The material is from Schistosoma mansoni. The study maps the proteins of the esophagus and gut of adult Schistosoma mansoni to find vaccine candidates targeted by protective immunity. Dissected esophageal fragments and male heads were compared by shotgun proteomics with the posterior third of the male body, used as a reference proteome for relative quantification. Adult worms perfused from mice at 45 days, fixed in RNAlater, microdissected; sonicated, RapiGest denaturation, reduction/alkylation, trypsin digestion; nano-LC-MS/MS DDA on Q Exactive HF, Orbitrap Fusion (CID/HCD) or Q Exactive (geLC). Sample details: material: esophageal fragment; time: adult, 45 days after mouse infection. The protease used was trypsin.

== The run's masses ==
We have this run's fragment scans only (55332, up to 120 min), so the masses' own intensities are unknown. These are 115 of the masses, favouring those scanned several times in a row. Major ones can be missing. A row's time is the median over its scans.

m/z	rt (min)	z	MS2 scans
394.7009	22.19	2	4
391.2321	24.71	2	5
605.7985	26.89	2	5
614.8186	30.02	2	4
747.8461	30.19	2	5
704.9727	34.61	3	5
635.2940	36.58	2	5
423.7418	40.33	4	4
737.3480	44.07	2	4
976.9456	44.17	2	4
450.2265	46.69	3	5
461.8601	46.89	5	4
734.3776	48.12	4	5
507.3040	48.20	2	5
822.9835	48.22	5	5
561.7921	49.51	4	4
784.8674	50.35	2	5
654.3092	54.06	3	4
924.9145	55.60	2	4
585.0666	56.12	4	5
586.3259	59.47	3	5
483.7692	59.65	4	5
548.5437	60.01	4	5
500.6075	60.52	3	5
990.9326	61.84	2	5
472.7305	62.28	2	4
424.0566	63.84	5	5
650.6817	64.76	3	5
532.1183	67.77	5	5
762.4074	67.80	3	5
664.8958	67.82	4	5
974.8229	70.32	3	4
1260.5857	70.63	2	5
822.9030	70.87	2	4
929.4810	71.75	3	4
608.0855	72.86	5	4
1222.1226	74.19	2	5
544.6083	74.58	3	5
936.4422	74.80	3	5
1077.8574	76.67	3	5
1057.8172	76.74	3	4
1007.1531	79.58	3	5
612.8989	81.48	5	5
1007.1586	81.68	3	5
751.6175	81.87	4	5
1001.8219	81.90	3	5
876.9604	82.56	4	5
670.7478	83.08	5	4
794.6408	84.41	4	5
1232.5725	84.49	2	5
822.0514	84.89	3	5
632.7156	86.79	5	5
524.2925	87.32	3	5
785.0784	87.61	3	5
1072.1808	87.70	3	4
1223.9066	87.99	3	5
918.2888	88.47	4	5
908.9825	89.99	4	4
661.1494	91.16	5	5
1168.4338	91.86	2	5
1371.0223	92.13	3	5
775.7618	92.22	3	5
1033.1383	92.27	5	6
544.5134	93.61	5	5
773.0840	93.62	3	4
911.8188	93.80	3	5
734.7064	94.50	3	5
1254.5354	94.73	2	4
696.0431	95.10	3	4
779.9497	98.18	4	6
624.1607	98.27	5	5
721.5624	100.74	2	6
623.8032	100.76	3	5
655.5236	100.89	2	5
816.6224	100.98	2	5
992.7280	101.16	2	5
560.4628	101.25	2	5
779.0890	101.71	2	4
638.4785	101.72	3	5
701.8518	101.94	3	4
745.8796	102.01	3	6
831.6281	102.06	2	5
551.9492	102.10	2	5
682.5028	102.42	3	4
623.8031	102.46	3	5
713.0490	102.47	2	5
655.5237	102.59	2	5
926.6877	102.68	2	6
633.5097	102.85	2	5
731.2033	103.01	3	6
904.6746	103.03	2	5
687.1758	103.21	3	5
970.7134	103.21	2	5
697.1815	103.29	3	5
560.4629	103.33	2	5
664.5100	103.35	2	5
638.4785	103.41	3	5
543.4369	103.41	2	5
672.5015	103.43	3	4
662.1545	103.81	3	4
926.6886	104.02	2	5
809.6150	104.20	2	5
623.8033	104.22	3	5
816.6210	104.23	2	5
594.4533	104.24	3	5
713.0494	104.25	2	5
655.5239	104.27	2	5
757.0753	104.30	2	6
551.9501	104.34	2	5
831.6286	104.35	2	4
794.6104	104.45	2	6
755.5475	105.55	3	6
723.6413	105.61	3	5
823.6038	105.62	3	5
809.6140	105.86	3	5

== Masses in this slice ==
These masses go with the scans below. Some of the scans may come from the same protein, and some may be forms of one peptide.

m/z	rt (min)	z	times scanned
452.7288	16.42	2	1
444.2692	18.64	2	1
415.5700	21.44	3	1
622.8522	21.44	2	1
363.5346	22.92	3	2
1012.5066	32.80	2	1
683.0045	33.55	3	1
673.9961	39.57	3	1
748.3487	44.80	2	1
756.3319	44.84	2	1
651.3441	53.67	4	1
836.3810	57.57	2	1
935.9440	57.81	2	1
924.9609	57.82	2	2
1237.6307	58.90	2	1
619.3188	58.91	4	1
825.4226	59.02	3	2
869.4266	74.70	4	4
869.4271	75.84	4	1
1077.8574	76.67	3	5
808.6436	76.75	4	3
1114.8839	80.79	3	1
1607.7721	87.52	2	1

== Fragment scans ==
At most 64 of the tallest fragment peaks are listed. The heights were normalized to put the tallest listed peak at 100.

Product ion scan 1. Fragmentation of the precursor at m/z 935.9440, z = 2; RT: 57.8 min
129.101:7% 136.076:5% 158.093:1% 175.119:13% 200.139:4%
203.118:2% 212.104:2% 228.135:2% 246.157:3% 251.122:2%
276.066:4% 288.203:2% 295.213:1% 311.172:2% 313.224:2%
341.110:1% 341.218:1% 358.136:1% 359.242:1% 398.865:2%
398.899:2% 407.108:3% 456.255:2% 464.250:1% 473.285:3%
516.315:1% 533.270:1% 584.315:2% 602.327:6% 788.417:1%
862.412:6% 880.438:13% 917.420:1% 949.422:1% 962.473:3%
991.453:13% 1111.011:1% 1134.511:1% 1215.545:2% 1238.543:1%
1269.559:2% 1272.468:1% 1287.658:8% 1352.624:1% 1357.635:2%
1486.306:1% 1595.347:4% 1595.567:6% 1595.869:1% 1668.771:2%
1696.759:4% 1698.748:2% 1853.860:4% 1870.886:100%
Candidate: AKLESTLDEMEENLAR and a sodium ion in place of a proton (+21.982 Da), position not fixed by the fragments, 90%
Marked peaks:
ion	m/z
y1 +R	175.12
y2 +A	246.16
y3 +L	359.24
y4 +N	473.29
y5 +E	602.33
y7 +ME	862.41
y8 +E	991.45
b2 +AK	200.14
b3 +L	313.22
b4 +E[Cation:Na]	464.25
b8	880.44
b11 +EME	1269.56
b15	1696.76
y1-NH3	158.09
y4-NH3	456.26
y5-H2O	584.32
b3-H2O	295.21
b5-H2O	533.27
a15	1668.77
precursor	1870.89

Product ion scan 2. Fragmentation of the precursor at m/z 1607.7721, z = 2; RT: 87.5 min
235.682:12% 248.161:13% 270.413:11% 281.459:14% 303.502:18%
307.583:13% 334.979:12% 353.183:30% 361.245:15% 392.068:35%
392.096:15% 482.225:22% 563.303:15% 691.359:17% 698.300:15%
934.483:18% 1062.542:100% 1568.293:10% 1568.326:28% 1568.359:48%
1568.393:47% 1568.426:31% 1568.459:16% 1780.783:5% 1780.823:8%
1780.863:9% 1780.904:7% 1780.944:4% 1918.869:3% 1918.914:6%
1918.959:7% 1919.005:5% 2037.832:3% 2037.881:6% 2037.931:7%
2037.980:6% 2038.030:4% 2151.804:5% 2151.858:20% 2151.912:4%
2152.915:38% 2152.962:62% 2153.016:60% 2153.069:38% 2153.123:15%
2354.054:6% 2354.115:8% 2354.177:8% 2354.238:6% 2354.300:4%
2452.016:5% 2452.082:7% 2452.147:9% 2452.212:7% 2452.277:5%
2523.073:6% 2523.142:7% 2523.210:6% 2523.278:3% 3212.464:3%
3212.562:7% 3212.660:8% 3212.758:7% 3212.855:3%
Candidate: [Gln->pyro-Glu]-QQLESELEEVVDRLEEQDGATAAQSDLTK, 90%
Marked peaks:
ion	m/z
y2 +TK	248.16
y3 +L	361.25
y5 +SD	563.30
y6 +Q	691.36
y9 +TAA	934.48
y11 +GA	1062.54
b3 +[Gln->pyro-Glu]-QQL	353.18
b4 +E	482.23
b6 +SE	698.30
b15	1780.86

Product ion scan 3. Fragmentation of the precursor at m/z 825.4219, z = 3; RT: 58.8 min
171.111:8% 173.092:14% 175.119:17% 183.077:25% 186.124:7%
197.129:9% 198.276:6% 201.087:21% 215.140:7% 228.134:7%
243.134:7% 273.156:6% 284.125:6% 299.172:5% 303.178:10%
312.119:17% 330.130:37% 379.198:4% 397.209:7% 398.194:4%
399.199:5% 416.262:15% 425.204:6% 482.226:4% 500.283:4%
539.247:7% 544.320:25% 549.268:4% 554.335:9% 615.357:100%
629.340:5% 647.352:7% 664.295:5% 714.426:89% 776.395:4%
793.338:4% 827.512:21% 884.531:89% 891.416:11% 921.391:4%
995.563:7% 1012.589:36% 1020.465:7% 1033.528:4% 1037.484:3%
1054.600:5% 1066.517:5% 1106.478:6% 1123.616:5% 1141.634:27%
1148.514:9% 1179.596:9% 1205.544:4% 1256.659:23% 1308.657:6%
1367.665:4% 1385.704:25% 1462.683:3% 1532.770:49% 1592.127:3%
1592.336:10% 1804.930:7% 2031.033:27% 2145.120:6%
Candidate: EAEIGGLSGKFEDEQGLVAQLQR, 99%
Marked peaks:
ion	m/z
y1 +R	175.12
y2 +Q	303.18
y3 +L	416.26
y4 +Q	544.32
y5 +A	615.36
y6 +V	714.43
y7 +L	827.51
y8 +G	884.53
y9 +Q	1012.59
y10 +E	1141.63
y11 +D	1256.66
y12 +E	1385.70
y13 +F	1532.77
y16 +SGK	1804.93
y20	2145.12
b2 +EA	201.09
b3 +E	330.13
b14	1462.68
y9-NH3	995.56
y10-H2O	1123.62
b2-H2O	183.08
b3-H2O	312.12
b4-H2O	425.20
b5-H2O	482.23
b6-H2O	539.25
a2	173.09
int(GK)	186.12
int(EI-CO)	215.14
int(IGG)	228.13
int(EI)	243.13
int(SGK)	273.16
int(QGL)	299.17

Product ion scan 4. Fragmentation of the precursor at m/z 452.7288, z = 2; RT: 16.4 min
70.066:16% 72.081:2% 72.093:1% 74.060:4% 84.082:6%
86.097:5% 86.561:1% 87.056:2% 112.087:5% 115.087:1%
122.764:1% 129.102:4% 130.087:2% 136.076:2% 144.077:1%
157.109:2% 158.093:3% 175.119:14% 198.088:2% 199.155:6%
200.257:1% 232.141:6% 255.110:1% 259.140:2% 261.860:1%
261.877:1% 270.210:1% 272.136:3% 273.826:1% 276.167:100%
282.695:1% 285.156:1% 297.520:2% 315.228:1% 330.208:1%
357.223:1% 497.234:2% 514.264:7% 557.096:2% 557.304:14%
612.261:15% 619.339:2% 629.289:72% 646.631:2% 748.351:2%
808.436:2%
Candidate: RDLEDTR, 99%
Marked peaks:
ion	m/z
y1 +R	175.12
y2 +T	276.17
y6	748.35
b2 +RD	272.14
b4 +LE	514.26
b5 +D	629.29
y1-H2O	157.11
y1-NH3	158.09
y2-NH3	259.14
b2-NH3	255.11
b4-NH3	497.23
b5-NH3	612.26
a3	357.22
imm. T	74.06
imm. L/I	86.10
imm. R-NH3	112.09

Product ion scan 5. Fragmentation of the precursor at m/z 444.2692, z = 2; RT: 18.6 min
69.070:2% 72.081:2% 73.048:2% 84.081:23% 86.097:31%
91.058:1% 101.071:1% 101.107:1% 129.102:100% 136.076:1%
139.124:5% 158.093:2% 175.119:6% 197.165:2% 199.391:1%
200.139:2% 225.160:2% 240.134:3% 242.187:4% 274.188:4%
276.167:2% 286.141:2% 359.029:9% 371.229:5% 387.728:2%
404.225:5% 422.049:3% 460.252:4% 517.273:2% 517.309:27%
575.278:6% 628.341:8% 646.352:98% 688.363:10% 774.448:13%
Candidate: IKELQTR, 99%
Marked peaks:
ion	m/z
y1 +R	175.12
y2 +T	276.17
y3 +Q	404.23
y4 +L	517.31
y5 +E	646.35
y6 +K	774.45
y6++	387.73
b2 +IK	242.19
b3 +E	371.23
y1-NH3	158.09
y5-H2O	628.34
b2-NH3	225.16
imm. K-NH3	84.08
imm. L/I	86.10
imm. Q	101.07
imm. K	101.11

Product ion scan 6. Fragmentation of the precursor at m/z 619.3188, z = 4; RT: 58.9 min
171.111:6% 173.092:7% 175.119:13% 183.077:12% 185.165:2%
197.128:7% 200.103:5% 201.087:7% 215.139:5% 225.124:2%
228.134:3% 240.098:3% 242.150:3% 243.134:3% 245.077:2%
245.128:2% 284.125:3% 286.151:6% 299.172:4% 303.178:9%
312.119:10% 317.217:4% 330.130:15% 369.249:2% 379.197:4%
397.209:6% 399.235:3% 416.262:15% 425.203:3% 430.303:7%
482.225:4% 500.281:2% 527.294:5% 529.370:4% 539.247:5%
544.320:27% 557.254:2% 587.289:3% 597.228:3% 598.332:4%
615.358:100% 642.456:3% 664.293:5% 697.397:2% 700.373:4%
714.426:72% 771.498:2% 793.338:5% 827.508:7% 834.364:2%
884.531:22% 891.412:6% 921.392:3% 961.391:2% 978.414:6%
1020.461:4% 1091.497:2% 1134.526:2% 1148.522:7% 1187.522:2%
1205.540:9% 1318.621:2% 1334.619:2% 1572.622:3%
The same neutral mass as scan 3, in a different charge state and at about the same time. Recurring here: that scan's y1, y2, y3, y4, y5, y6, y7 and y8.
Candidate: EAEIGGLSGKFEDEQGLVAQLQR, 99%
Marked peaks:
ion	m/z
y1 +R	175.12
y2 +Q	303.18
y3 +L	416.26
y4 +Q	544.32
y5 +A	615.36
y6 +V	714.43
y7 +L	827.51
y8 +G	884.53
b2 +EA	201.09
b3 +E	330.13
b6 +IGG	557.25
y2-NH3	286.15
y3-NH3	399.24
y4-NH3	527.29
y5-NH3	598.33
y6-NH3	697.40
b2-H2O	183.08
b3-H2O	312.12
b4-H2O	425.20
b5-H2O	482.23
b6-H2O	539.25
a2	173.09
int(IG)	171.11
int(AQ)	200.10
int(EI-CO)	215.14
int(EI-H2O)	225.12
int(IGG)	228.13
int(QL)	242.15
int(EI)	243.13
int(ED)	245.08
int(QGL)	299.17

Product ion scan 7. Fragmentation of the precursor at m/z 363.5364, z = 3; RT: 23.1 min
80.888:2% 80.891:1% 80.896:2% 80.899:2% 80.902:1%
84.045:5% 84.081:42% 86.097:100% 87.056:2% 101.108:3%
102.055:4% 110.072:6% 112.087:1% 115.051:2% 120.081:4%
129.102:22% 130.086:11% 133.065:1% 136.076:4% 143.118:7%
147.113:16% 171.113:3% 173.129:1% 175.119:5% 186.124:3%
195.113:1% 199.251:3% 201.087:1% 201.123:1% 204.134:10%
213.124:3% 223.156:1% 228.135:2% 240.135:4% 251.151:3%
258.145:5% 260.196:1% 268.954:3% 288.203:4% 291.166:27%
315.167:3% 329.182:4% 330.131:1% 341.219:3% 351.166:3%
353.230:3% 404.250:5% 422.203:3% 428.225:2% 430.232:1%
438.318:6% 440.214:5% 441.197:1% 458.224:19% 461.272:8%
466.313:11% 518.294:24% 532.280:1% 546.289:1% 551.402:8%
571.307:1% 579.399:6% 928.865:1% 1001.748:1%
Candidate: KEAEIGGLSGK, 99%
Marked peaks:
ion	m/z
y1 +K	147.11
y2 +G	204.13
y3 +S	291.17
y4 +L	404.25
y5 +G	461.27
y6 +G	518.29
b2 +KE	258.15
b3 +A	329.18
b4 +E	458.22
b5 +I	571.31
y1-H2O	129.10
y1-NH3	130.09
y2-H2O	186.12
b2-H2O	240.14
b4-H2O	440.21
b4-NH3	441.20
a1	101.11
a4	430.23
int(GG-CO)	87.06
int(GG)	115.05
int(IG-CO)	143.12
int(IG)	171.11
int(LS-CO)	173.13
int(EA)	201.09
int(LS)	201.12
int(IGG)	228.14
int(GGLS)	315.17
int(EAE)	330.13
int(IGGL)	341.22
imm. E-H2O	84.05
imm. K-NH3	84.08
imm. L/I	86.10
imm. E	102.06

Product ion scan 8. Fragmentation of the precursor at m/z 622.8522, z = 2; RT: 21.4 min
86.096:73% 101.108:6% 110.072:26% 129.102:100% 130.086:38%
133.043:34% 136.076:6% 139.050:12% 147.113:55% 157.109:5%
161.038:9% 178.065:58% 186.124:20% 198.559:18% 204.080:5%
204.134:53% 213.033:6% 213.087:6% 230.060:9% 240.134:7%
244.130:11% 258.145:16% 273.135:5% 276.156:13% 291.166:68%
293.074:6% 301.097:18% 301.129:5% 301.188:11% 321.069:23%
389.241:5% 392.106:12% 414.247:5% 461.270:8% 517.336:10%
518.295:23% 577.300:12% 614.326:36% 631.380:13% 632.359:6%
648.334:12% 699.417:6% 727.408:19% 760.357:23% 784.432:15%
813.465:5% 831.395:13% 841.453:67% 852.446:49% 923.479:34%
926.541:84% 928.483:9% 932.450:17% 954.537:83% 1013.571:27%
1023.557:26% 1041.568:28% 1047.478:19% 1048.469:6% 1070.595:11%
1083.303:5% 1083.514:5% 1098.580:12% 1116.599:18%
Against scan 7, the neutral mass is about 156.10 Da heavier. Shared peaks include scan 7's y1, y2, y3, y5 and y6. Moved by the same mass: that scan's b2 to 414.25 (b3 here), b4 to 614.33 (b5 here), b5 to 727.41 (b6 here).
Candidate: RKEAEIGGLSGK, 99%
Marked peaks:
ion	m/z
y1 +K	147.11
y2 +G	204.13
y3 +S	291.17
y5 +GL	461.27
y6 +G	518.30
y7 +I	631.38
b3 +RKE	414.25
b5 +AE	614.33
b6 +I	727.41
b7 +G	784.43
b8 +G	841.45
b9 +L	954.54
b10 +S	1041.57
y1-H2O	129.10
y1-NH3	130.09
y2-H2O	186.12
b10-H2O	1023.56
a6	699.42
a9	926.54
a10	1013.57
int(KE-H2O)	240.13
int(KE)	258.15
imm. L/I	86.10
imm. K	101.11
Likely also present: C[Carbamidomethyl]C[Carbamidomethyl]AGYDKIEK/2 at m/z 622.28, with y2 276.16, b2 321.07, y3 389.24, b3 392.11, y4 517.34, y5 632.36, y7 852.45, y8 923.48, y9 1083.51

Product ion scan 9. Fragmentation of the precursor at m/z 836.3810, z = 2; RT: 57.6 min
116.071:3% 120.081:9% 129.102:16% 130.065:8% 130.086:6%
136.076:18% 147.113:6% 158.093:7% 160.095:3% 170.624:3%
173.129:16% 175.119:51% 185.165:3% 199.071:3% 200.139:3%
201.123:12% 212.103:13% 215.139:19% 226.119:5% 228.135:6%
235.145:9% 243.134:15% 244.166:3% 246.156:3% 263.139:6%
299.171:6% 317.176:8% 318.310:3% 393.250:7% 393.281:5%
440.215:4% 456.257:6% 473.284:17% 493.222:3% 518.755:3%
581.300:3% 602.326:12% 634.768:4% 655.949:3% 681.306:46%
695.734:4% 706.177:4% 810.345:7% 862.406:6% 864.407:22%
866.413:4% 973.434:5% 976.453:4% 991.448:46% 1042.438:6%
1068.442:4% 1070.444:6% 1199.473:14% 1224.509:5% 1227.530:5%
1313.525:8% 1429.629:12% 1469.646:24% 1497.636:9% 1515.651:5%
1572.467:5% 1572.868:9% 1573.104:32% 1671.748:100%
Relative to scan 1, the neutral mass is about 199.13 Da lighter. Shared peaks include that scan's y1, y2, y4, y5, y7 and y8. Moved by the same mass: that scan's b8 to 681.31 (b6 here), b11 to 1070.44 (b9 here), b15 to 1497.64 (b13 here).
Candidate: LESTLDEMEENLAR plus a sodium ion in place of a proton (+21.982 Da), site not determined, 90%
Marked peaks:
ion	m/z
y1 +R	175.12
y2 +A	246.16
y4 +NL	473.28
y5 +E	602.33
y7 +ME	862.41
y8 +E	991.45
y12	1429.63
b2 +LE	243.13
b6	681.31
b7 +E	810.35
b9 +ME	1070.44
b10 +E	1199.47
b11 +N	1313.53
b13 +LA	1497.64
y1-NH3	158.09
y4-NH3	456.26
y8-H2O	973.43
y10-NH3	1224.51
a2	215.14
a9	1042.44
a13	1469.65
precursor	1671.75
int(NL-CO)	200.14
int(NL)	228.14
int(NLA)	299.17

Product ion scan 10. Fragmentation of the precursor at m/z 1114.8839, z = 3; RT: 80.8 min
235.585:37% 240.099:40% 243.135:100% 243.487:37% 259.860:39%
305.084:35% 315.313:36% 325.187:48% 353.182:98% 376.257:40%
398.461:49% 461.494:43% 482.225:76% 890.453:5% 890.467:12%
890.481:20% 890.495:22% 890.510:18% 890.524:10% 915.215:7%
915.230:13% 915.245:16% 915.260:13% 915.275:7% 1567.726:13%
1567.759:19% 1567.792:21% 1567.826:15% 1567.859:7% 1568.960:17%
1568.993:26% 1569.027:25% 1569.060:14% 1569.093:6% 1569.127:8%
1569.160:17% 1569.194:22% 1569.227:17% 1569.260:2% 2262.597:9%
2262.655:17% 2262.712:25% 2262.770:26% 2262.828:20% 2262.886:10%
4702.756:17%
Compared with scan 2, this peptide measures about 128.10 Da heavier. The peaks in common include that scan's b3 and b4. Moved by the same mass: scan 2's y2 to 376.26 (y3 here).
Candidate: [Gln->pyro-Glu]-QQLESELEEVVDRLEEQDGATAAQSDLTKK, 60% or something else, 40%
Marked peaks:
ion	m/z
y3 +TKK	376.26
y8	890.50
b2 +[Gln->pyro-Glu]-QQ	240.10
b3 +L	353.18
b4 +E	482.23
a3	325.19

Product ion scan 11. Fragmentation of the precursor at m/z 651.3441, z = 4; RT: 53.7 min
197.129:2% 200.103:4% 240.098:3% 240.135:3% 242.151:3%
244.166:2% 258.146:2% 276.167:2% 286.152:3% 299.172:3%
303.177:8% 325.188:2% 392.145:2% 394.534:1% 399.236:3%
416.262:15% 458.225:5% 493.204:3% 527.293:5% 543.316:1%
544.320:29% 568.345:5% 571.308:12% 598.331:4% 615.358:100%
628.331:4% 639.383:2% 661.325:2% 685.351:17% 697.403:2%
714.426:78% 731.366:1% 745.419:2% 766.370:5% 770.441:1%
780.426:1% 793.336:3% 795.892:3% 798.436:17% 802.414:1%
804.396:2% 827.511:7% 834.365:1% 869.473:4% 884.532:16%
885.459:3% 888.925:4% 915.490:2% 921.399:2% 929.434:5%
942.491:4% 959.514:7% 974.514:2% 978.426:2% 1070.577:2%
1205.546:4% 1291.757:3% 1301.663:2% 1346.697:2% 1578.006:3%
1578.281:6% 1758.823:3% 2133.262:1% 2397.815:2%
Relative to scan 6, this peptide measures about 128.10 Da heavier. The peaks in common include scan 6's y2, y3, y4, y5, y6, y7 and y8. Moved by the same mass: that scan's b3 to 458.23 (b4 here), b6 to 685.35 (b7 here).
Candidate: KEAEIGGLSGKFEDEQGLVAQLQR, 99%
Marked peaks:
ion	m/z
y2 +QR	303.18
y3 +L	416.26
y4 +Q	544.32
y5 +A	615.36
y6 +V	714.43
y7 +L	827.51
y8 +G	884.53
y17++	959.51
b2 +KE	258.15
b4 +AE	458.23
b5 +I	571.31
b6 +G	628.33
b7 +G	685.35
b8 +L	798.44
b10 +SG	942.49
b11 +K	1070.58
b13 +FE	1346.70
b14++ +D	731.37
b15++ +E	795.89
y2-NH3	286.15
y3-NH3	399.24
y4-NH3	527.29
y5-NH3	598.33
y6-NH3	697.40
b2-H2O	240.14
b8-H2O	780.43
b17-NH3	1758.82
a5	543.32
a8	770.44
int(AQ)	200.10
int(QL)	242.15
int(QGL)	299.17
int(FED)	392.15
Likely also present: VAPEEHPVLLTEAPLNPK/3 at m/z 652.03, with y2 244.17, y5 568.35, y6 639.38, y8 869.47, y12 1291.76

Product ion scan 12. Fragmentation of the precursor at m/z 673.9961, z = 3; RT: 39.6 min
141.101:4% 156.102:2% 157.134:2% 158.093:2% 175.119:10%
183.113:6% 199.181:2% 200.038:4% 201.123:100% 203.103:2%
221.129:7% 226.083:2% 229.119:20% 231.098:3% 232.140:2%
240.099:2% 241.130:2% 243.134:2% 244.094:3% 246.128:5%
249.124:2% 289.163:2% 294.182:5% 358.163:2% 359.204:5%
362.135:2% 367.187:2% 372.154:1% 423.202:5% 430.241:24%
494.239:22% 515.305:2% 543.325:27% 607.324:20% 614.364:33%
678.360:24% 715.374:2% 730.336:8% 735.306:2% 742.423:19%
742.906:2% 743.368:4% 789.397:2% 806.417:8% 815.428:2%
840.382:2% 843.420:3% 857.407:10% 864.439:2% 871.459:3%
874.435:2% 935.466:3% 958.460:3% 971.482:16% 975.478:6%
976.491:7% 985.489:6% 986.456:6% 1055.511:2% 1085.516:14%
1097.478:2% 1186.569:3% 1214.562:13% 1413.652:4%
Candidate: DLEDTRLQNEQAIATM[Oxidation]R, 99%
Marked peaks:
ion	m/z
y1 +R	175.12
y3 +TM[Oxidation]	423.20
y4 +A	494.24
y5 +I	607.32
y6 +A	678.36
y7 +Q	806.42
y8 +E	935.47
b2 +DL	229.12
b3 +E	358.16
b6 +DTR	730.34
b7 +L	843.42
b8 +Q	971.48
b9 +N	1085.52
b10 +E	1214.56
b12 +QA	1413.65
y1-NH3	158.09
y3-CH4SO	359.20
y4-CH4SO	430.24
y5-CH4SO	543.33
y6-CH4SO	614.36
y7-CH4SO	742.42
y7-NH3	789.40
y8-CH4SO	871.46
a2	201.12
a7	815.43
a10	1186.57
int(NE-H2O)	226.08
int(LE)	243.13
int(NE)	244.09
int(QNE)	372.15

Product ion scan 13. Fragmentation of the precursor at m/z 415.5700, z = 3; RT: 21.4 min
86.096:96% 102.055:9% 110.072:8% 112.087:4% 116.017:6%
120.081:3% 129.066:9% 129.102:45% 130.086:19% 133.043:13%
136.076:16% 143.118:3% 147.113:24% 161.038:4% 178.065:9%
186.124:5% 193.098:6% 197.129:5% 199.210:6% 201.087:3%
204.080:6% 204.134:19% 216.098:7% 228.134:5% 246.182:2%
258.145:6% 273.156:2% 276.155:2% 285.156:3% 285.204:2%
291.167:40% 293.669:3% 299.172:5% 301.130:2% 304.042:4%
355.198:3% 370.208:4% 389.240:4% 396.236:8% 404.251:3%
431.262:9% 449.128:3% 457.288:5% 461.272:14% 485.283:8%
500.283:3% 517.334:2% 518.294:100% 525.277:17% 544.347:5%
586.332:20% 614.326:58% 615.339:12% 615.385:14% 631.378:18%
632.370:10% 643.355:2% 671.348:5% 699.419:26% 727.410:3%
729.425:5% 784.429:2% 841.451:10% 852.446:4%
Same neutral mass as scan 8, in a different charge state and at about the same time. The peaks in common include scan 8's b7, b8, y1, y2, y3, y5, y6 and y7.
Candidate: RKEAEIGGLSGK, 99%
Marked peaks:
ion	m/z
y1 +K	147.11
y2 +G	204.13
y3 +S	291.17
y4 +L	404.25
y5 +G	461.27
y6 +G	518.29
y7 +I	631.38
b2 +RK	285.20
b4 +EA	485.28
b5 +E	614.33
b6 +I	727.41
b7 +G	784.43
b8 +G	841.45
y1-H2O	129.10
y1-NH3	130.09
y2-H2O	186.12
y3-H2O	273.16
y6-H2O	500.28
b3-H2O	396.24
a4	457.29
a5	586.33
a6	699.42
int(EA)	201.09
int(IGG)	228.13
int(KE)	258.15
imm. L/I	86.10
imm. E	102.06
imm. R-NH3	112.09
Likely also present: C[Carbamidomethyl]C[Carbamidomethyl]AGYDKIEK/3 at m/z 415.19, with y2 276.16, y3 389.24, b4 449.13, y4 517.33, y7 852.45

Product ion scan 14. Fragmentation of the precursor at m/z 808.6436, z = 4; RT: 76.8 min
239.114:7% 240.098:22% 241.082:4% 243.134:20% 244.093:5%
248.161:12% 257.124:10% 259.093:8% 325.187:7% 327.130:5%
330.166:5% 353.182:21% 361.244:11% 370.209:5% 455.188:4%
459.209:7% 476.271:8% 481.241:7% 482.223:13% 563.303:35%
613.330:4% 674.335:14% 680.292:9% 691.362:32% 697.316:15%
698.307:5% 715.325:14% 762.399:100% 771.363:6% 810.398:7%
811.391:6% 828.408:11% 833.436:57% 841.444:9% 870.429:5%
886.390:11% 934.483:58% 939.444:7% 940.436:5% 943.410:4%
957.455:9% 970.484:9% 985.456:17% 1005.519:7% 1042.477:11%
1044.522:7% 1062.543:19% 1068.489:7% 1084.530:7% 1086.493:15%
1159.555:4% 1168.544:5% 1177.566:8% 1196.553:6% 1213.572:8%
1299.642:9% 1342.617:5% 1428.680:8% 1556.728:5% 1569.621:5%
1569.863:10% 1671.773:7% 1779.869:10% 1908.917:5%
Relative to scan 2, this peptide measures about 17.02 Da heavier. Shared peaks include scan 2's y2, y3, y5, y6, y9 and y11. Moved by the same mass: that scan's b3 to 370.21, b6 to 715.33.
Candidate: QQLESELEEVVDRLEEQDGATAAQSDLTK, 99%
Marked peaks:
ion	m/z
y2 +TK	248.16
y3 +L	361.24
y4 +D	476.27
y5 +S	563.30
y6 +Q	691.36
y7 +A	762.40
y8 +A	833.44
y9 +T	934.48
y10 +A	1005.52
y11 +G	1062.54
y12 +D	1177.57
b2 +QQ	257.12
b3 +L	370.21
b6 +ESE	715.33
b7 +L	828.41
b8 +E	957.46
b9 +E	1086.49
y6-NH3	674.34
y11-H2O	1044.52
y12-H2O	1159.56
b2-H2O	239.11
b2-NH3	240.10
b3-NH3	353.18
b4-H2O	481.24
b4-NH3	482.22
b6-H2O	697.32
b7-H2O	810.40
b8-H2O	939.44
b9-H2O	1068.49
b10-NH3	1168.54
b15-H2O	1779.87
b16-H2O	1908.92
int(EE-H2O)	241.08
int(LE)	243.13
int(QD)	244.09
int(EE)	259.09
int(LES)	330.17
int(LESE)	459.21

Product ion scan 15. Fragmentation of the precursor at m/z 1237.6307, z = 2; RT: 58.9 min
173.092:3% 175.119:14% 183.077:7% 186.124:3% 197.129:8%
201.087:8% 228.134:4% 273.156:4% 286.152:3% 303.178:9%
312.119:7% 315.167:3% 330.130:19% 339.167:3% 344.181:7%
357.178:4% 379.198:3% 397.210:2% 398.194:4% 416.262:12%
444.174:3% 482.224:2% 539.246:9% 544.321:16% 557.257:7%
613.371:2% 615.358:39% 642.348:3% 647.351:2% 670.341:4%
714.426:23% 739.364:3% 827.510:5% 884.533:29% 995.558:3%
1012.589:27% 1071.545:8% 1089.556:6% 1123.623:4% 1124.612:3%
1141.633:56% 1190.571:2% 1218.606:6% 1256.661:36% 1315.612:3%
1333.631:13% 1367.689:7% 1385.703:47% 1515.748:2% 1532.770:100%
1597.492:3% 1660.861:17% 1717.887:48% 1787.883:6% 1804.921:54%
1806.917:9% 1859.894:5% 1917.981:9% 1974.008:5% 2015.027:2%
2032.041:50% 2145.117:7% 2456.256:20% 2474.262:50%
Same neutral mass as scan 6, at another charge and at about the same time. Shared peaks include scan 6's y1, y2, y3, y4, y5, y6, y7 and y8.
Candidate: EAEIGGLSGKFEDEQGLVAQLQR, 99%
Marked peaks:
ion	m/z
y1 +R	175.12
y2 +Q	303.18
y3 +L	416.26
y4 +Q	544.32
y5 +A	615.36
y6 +V	714.43
y7 +L	827.51
y8 +G	884.53
y9 +Q	1012.59
y10 +E	1141.63
y11 +D	1256.66
y12 +E	1385.70
y13 +F	1532.77
y14 +K	1660.86
y15 +G	1717.89
y16 +S	1804.92
y19 +GGL	2032.04
y20 +I	2145.12
b2 +EA	201.09
b3 +E	330.13
b6 +IGG	557.26
b7 +L	670.34
b11	1089.56
b12 +E	1218.61
b13 +D	1333.63
b18	1859.89
y2-NH3	286.15
y9-NH3	995.56
y10-H2O	1123.62
y10-NH3	1124.61
y12-H2O	1367.69
y13-NH3	1515.75
y16-NH3	1787.88
y19-NH3	2015.03
b2-H2O	183.08
b3-H2O	312.12
b5-H2O	482.22
b6-H2O	539.25
b8-H2O	739.36
b11-H2O	1071.55
b13-H2O	1315.61
a2	173.09
a7	642.35
precursor	2474.26
int(GK)	186.12
int(IGG)	228.13
int(SGK)	273.16
int(GGLS)	315.17
int(EIGG)	357.18

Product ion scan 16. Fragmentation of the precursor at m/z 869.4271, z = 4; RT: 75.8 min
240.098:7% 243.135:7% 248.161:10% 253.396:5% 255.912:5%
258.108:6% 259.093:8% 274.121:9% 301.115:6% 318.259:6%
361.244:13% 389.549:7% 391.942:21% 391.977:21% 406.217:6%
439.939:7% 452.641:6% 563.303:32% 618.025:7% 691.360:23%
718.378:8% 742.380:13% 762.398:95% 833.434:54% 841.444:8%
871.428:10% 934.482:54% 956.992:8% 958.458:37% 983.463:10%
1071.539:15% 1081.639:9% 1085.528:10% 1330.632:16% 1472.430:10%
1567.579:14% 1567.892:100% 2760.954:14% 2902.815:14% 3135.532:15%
Against scan 14, this peptide measures about 243.13 Da heavier. Shared peaks include that scan's y2, y3, y5, y6, y7, y8 and y9. Shifted by that mass: scan 14's b6 to 958.46 (b8 here), b7 to 1071.54 (b9 here).
Candidate: SRQQLESELEEVVDRLEEQDGATAAQSDLTK, 90%
Marked peaks:
ion	m/z
y2 +TK	248.16
y3 +L	361.24
y5 +SD	563.30
y6 +Q	691.36
y7 +A	762.40
y8 +A	833.43
y9 +T	934.48
b6	742.38
b8 +SE	958.46
b9 +L	1071.54
b18++	1085.53
int(EQ-H2O)	240.10
int(LE)	243.14
int(EQ)	258.11
int(EE)	259.09
int(QDG)	301.12

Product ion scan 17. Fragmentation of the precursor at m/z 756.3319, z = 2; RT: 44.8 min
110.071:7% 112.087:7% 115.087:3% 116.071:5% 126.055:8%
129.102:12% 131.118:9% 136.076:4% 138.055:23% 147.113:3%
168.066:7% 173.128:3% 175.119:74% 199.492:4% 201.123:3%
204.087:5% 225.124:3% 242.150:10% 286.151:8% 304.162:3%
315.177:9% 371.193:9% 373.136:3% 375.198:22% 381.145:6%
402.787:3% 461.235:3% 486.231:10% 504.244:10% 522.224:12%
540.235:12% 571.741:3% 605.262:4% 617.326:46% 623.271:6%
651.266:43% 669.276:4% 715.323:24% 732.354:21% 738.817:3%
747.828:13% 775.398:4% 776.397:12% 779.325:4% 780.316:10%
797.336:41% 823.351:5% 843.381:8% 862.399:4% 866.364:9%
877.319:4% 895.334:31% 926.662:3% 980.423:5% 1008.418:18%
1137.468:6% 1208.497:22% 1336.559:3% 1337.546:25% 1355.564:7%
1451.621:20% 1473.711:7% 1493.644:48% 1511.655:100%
Candidate: IQELEEDLEAER + a calcium ion in place of two protons (+37.947 Da) (site open), 90%
Marked peaks:
ion	m/z
y1 +R	175.12
y2 +E	304.16
y3 +A	375.20
y4 +E	504.24
y5 +L	617.33
y6 +D	732.35
b2 +IQ	242.15
b4 +E[Cation:Ca]L	522.22
b5 +E	651.27
b6 +E	780.32
b7 +D	895.33
b8 +L	1008.42
b9 +E	1137.47
b10 +A	1208.50
b11 +E	1337.55
y2-H2O	286.15
y4-H2O	486.23
y6-NH3	715.32
y7-H2O	843.38
b2-NH3	225.12
b7-H2O	877.32
a3	381.15
a5	623.27
a8	980.42
precursor	1511.66
imm. R-NH3	112.09

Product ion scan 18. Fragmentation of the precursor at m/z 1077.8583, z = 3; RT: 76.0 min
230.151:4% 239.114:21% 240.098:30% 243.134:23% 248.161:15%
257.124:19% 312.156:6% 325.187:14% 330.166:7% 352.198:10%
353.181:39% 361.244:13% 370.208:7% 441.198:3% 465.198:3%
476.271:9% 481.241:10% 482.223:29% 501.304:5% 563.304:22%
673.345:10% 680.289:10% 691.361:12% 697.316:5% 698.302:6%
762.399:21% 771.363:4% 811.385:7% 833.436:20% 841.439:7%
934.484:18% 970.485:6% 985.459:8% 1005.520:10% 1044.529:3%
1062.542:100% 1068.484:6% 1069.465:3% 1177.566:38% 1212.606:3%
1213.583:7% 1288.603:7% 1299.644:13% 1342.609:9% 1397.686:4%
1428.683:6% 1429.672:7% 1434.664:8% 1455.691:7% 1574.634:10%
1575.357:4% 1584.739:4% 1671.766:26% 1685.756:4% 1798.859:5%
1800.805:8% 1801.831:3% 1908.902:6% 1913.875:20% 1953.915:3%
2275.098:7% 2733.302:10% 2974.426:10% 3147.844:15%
The same neutral mass as scan 14, in a different charge state. Recurring here: scan 14's y5, y6, y7, y8, y9, y10, y11 and y12.
Candidate: QQLESELEEVVDRLEEQDGATAAQSDLTK, 99%
Marked peaks:
ion	m/z
y2 +TK	248.16
y3 +L	361.24
y4 +D	476.27
y5 +S	563.30
y6 +Q	691.36
y7 +A	762.40
y8 +A	833.44
y9 +T	934.48
y10 +A	1005.52
y11 +G	1062.54
y12 +D	1177.57
y14 +EQ	1434.66
y21	2275.10
y25	2733.30
b2 +QQ	257.12
b3 +L	370.21
y2-H2O	230.15
y6-H2O	673.35
y11-H2O	1044.53
y13-NH3	1288.60
b2-H2O	239.11
b2-NH3	240.10
b3-H2O	352.20
b3-NH3	353.18
b4-H2O	481.24
b4-NH3	482.22
b6-H2O	697.32
b6-NH3	698.30
b7-NH3	811.39
b9-H2O	1068.48
b9-NH3	1069.47
b16-H2O	1908.90
int(LE)	243.13
int(LES-H2O)	312.16
int(LES)	330.17

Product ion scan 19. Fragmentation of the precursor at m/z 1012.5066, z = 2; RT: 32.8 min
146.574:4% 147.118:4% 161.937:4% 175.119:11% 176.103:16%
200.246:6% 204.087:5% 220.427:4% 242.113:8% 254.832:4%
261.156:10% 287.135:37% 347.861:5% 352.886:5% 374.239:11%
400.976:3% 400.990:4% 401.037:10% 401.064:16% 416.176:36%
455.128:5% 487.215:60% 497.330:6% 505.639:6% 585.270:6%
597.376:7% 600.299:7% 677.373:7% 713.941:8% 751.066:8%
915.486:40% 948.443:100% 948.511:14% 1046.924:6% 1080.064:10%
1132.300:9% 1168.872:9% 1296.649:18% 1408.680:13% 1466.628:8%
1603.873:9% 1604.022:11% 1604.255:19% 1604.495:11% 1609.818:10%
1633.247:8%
Candidate: [Carbamidomethyl]-TQEALQAEEDKVNHLNK, 40% or something else, 60%
Marked peaks:
ion	m/z
y2 +NK	261.16
y3 +L	374.24
y11	1296.65
b2 +[Carbamidomethyl]-TQ	287.14
b3 +E	416.18
b4 +A	487.22
b5 +L	600.30

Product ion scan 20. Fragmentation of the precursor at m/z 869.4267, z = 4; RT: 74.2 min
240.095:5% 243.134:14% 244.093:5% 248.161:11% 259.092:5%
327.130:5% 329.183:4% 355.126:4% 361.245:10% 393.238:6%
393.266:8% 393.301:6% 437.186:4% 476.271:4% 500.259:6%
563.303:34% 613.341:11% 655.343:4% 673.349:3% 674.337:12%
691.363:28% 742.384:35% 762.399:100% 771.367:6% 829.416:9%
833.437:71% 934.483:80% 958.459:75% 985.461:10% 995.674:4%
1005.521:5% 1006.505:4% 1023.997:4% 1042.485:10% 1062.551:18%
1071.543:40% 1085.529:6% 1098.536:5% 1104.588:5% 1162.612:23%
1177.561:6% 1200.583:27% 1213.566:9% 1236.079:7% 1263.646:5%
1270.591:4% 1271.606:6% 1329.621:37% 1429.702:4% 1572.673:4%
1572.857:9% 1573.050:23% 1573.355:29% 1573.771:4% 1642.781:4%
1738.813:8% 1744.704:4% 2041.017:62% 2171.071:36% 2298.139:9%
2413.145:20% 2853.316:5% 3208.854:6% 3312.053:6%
Same precursor as scan 16, but 2 min earlier. Recurring here: that scan's b18++, y2, y3, y5, y6, y7, y8 and y9.
Candidate: SRQQLESELEEVVDRLEEQDGATAAQSDLTK, 99%
Marked peaks:
ion	m/z
y2 +TK	248.16
y3 +L	361.25
y4 +D	476.27
y5 +S	563.30
y6 +Q	691.36
y7 +A	762.40
y8 +A	833.44
y9 +T	934.48
y10 +A	1005.52
y11 +G	1062.55
y12 +D	1177.56
y19++	1024.00
b4	500.26
b5 +L	613.34
b6 +E	742.38
b7 +S	829.42
b8 +E	958.46
b9 +L	1071.54
b10 +E	1200.58
b11 +E	1329.62
b14 +VVD	1642.78
b17 +RLE	2041.02
b18++ +E	1085.53
b19 +Q	2298.14
b20 +D	2413.15
y6-H2O	673.35
y6-NH3	674.34
int(LE)	243.13
int(QD)	244.09
int(EE)	259.09

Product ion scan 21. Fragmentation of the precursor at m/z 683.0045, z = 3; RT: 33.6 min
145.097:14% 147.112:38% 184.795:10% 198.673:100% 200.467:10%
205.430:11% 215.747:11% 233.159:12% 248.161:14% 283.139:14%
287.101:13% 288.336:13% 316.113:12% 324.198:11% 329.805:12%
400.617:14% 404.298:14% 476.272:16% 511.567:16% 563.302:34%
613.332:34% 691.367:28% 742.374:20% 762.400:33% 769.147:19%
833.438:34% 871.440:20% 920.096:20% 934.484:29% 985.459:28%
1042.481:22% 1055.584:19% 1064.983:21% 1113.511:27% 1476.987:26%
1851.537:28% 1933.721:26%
Compared with scan 14, the neutral mass is about 1184.55 Da lighter. Recurring here: that scan's y2, y4, y5, y6, y7, y8 and y9.
Candidate: VDRLEEQDGATAAQSDLTK, 99%
Marked peaks:
ion	m/z
y1 +K	147.11
y2 +T	248.16
y4 +DL	476.27
y5 +S	563.30
y6 +Q	691.37
y7 +A	762.40
y8 +A	833.44
y9 +T	934.48
b5	613.33
b6 +E	742.37
b8 +QD	985.46
b9 +G	1042.48
b10 +A	1113.51

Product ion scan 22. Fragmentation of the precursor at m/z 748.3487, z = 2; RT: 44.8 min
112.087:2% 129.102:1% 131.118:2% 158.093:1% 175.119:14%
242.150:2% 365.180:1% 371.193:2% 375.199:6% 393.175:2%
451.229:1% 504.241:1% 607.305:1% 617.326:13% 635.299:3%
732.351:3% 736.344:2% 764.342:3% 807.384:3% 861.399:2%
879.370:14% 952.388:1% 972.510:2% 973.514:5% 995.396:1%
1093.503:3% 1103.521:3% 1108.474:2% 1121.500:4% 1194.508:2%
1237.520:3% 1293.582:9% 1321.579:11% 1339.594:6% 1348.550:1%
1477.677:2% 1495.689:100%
Relative to scan 17, this peptide measures about 15.97 Da lighter. Recurring here: that scan's b2, y1, y3, y4, y5 and y6. Moved by the same mass: that scan's b5 to 635.30, b6 to 764.34, b7 to 879.37, b9 to 1121.50, b11 to 1321.58.
Candidate: IQELEEDLEAER + a sodium ion in place of a proton (+21.982 Da) (site open), 90%
Marked peaks:
ion	m/z
y1 +R	175.12
y3 +AE	375.20
y4 +E	504.24
y5 +L	617.33
y6 +D	732.35
y7 +E	861.40
y9 +LE	1103.52
b2 +IQ	242.15
b3 +E[Cation:Na]	393.18
b5 +LE	635.30
b6 +E	764.34
b7 +D	879.37
b9 +LE	1121.50
b11 +AE	1321.58
y1-NH3	158.09
y10-NH3	1237.52
a3	365.18
a5	607.31
a6	736.34
a9	1093.50
a11	1293.58
precursor	1495.69
imm. R-NH3	112.09

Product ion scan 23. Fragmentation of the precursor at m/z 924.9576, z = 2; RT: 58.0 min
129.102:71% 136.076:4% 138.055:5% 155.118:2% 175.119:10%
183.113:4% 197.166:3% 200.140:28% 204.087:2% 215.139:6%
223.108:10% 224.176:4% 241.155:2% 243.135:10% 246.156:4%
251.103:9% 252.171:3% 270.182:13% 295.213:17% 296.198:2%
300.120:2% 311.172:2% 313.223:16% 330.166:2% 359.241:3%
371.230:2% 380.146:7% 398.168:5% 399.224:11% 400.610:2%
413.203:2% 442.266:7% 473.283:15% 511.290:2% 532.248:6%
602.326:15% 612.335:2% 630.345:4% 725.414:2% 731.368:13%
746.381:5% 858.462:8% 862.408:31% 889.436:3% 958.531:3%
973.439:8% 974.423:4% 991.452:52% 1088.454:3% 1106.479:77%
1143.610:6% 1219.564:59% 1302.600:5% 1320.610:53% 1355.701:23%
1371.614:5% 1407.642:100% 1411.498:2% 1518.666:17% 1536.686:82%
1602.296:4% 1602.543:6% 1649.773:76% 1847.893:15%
Relative to scan 1, this peptide measures about 21.97 Da lighter. Recurring here: scan 1's b3, y1, y2, y3, y4, y5, y7 and y8. Moved by the same mass: that scan's b4 to 442.27, b8 to 858.46.
Candidate: AKLESTLDEMEENLAR, 99%
Marked peaks:
ion	m/z
y1 +R	175.12
y2 +A	246.16
y3 +L	359.24
y4 +N	473.28
y5 +E	602.33
y6 +E	731.37
y7 +M	862.41
y8 +E	991.45
y9 +D	1106.48
y10 +L	1219.56
y11 +T	1320.61
y12 +S	1407.64
y13 +E	1536.69
y14 +L	1649.77
y15++ +K	889.44
b2 +AK	200.14
b3 +L	313.22
b4 +E	442.27
b6 +ST	630.35
b8 +LD	858.46
y8-H2O	973.44
y8-NH3	974.42
y11-H2O	1302.60
y13-H2O	1518.67
b2-NH3	183.11
b3-H2O	295.21
b3-NH3	296.20
b5-H2O	511.29
b6-H2O	612.34
b7-H2O	725.41
int(TL)	215.14
int(LE)	243.14
int(LES)	330.17
int(KLE)	371.23

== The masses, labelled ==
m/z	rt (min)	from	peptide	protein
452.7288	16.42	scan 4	RDLEDTR	Paramyosin (A0A3Q0KIP4)
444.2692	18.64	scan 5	IKELQTR	Paramyosin (A0A3Q0KIP4)
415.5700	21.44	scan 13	RKEAEIGGLSGK	Paramyosin (A0A3Q0KIP4)
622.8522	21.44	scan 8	RKEAEIGGLSGK	Paramyosin (A0A3Q0KIP4)
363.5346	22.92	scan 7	KEAEIGGLSGK	Paramyosin (A0A3Q0KIP4)
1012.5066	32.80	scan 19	[Carbamidomethyl]-TQEALQAEEDKVNHLNK (only a guess)	Paramyosin (A0A3Q0KIP4), if the peptide is right
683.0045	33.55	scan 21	VDRLEEQDGATAAQSDLTK	Paramyosin (A0A3Q0KIP4)
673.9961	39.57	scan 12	DLEDTRLQNEQAIATM[Oxidation]R	Paramyosin (A0A3Q0KIP4)
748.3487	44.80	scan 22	IQELEEDLEAER and a sodium ion in place of a proton (+21.982 Da), position not fixed by the fragments	Paramyosin (A0A3Q0KIP4)
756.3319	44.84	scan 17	IQELEEDLEAER with a calcium ion in place of two protons (+37.947 Da); the site is not settled	Paramyosin (A0A3Q0KIP4)
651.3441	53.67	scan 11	KEAEIGGLSGKFEDEQGLVAQLQR	Paramyosin (A0A3Q0KIP4)
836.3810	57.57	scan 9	LESTLDEMEENLAR plus a sodium ion in place of a proton (+21.982 Da), site not determined	Paramyosin (A0A3Q0KIP4)
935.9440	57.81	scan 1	AKLESTLDEMEENLAR with a sodium ion in place of a proton (+21.982 Da); the site is not settled	Paramyosin (A0A3Q0KIP4)
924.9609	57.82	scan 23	AKLESTLDEMEENLAR	Paramyosin (A0A3Q0KIP4)
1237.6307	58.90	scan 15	EAEIGGLSGKFEDEQGLVAQLQR	Paramyosin (A0A3Q0KIP4)
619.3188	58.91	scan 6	EAEIGGLSGKFEDEQGLVAQLQR	Paramyosin (A0A3Q0KIP4)
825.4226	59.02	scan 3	EAEIGGLSGKFEDEQGLVAQLQR	Paramyosin (A0A3Q0KIP4)
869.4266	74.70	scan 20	SRQQLESELEEVVDRLEEQDGATAAQSDLTK	Paramyosin (A0A3Q0KIP4)
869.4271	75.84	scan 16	SRQQLESELEEVVDRLEEQDGATAAQSDLTK	Paramyosin (A0A3Q0KIP4)
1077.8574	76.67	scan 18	QQLESELEEVVDRLEEQDGATAAQSDLTK	Paramyosin (A0A3Q0KIP4)
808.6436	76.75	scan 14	QQLESELEEVVDRLEEQDGATAAQSDLTK	Paramyosin (A0A3Q0KIP4)
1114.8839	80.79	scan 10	[Gln->pyro-Glu]-QQLESELEEVVDRLEEQDGATAAQSDLTKK (uncertain)	Paramyosin (A0A3Q0KIP4), if the peptide is right
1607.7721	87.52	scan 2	[Gln->pyro-Glu]-QQLESELEEVVDRLEEQDGATAAQSDLTK	Paramyosin (A0A3Q0KIP4)

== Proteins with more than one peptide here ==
- Scans 1, 2, 3, 4, 5, 6, 7, 8, 9, 11, 12, 13, 14, 15, 16, 17, 18, 20, 21, 22 and 23: 13 peptides of Paramyosin (A0A3Q0KIP4). These scans cover residues 1011-1026, 1068-1092, 1094-1112, 1121-1151 and 1162-1179 of its 1946 residues. Scans 10 and 19 may belong here too.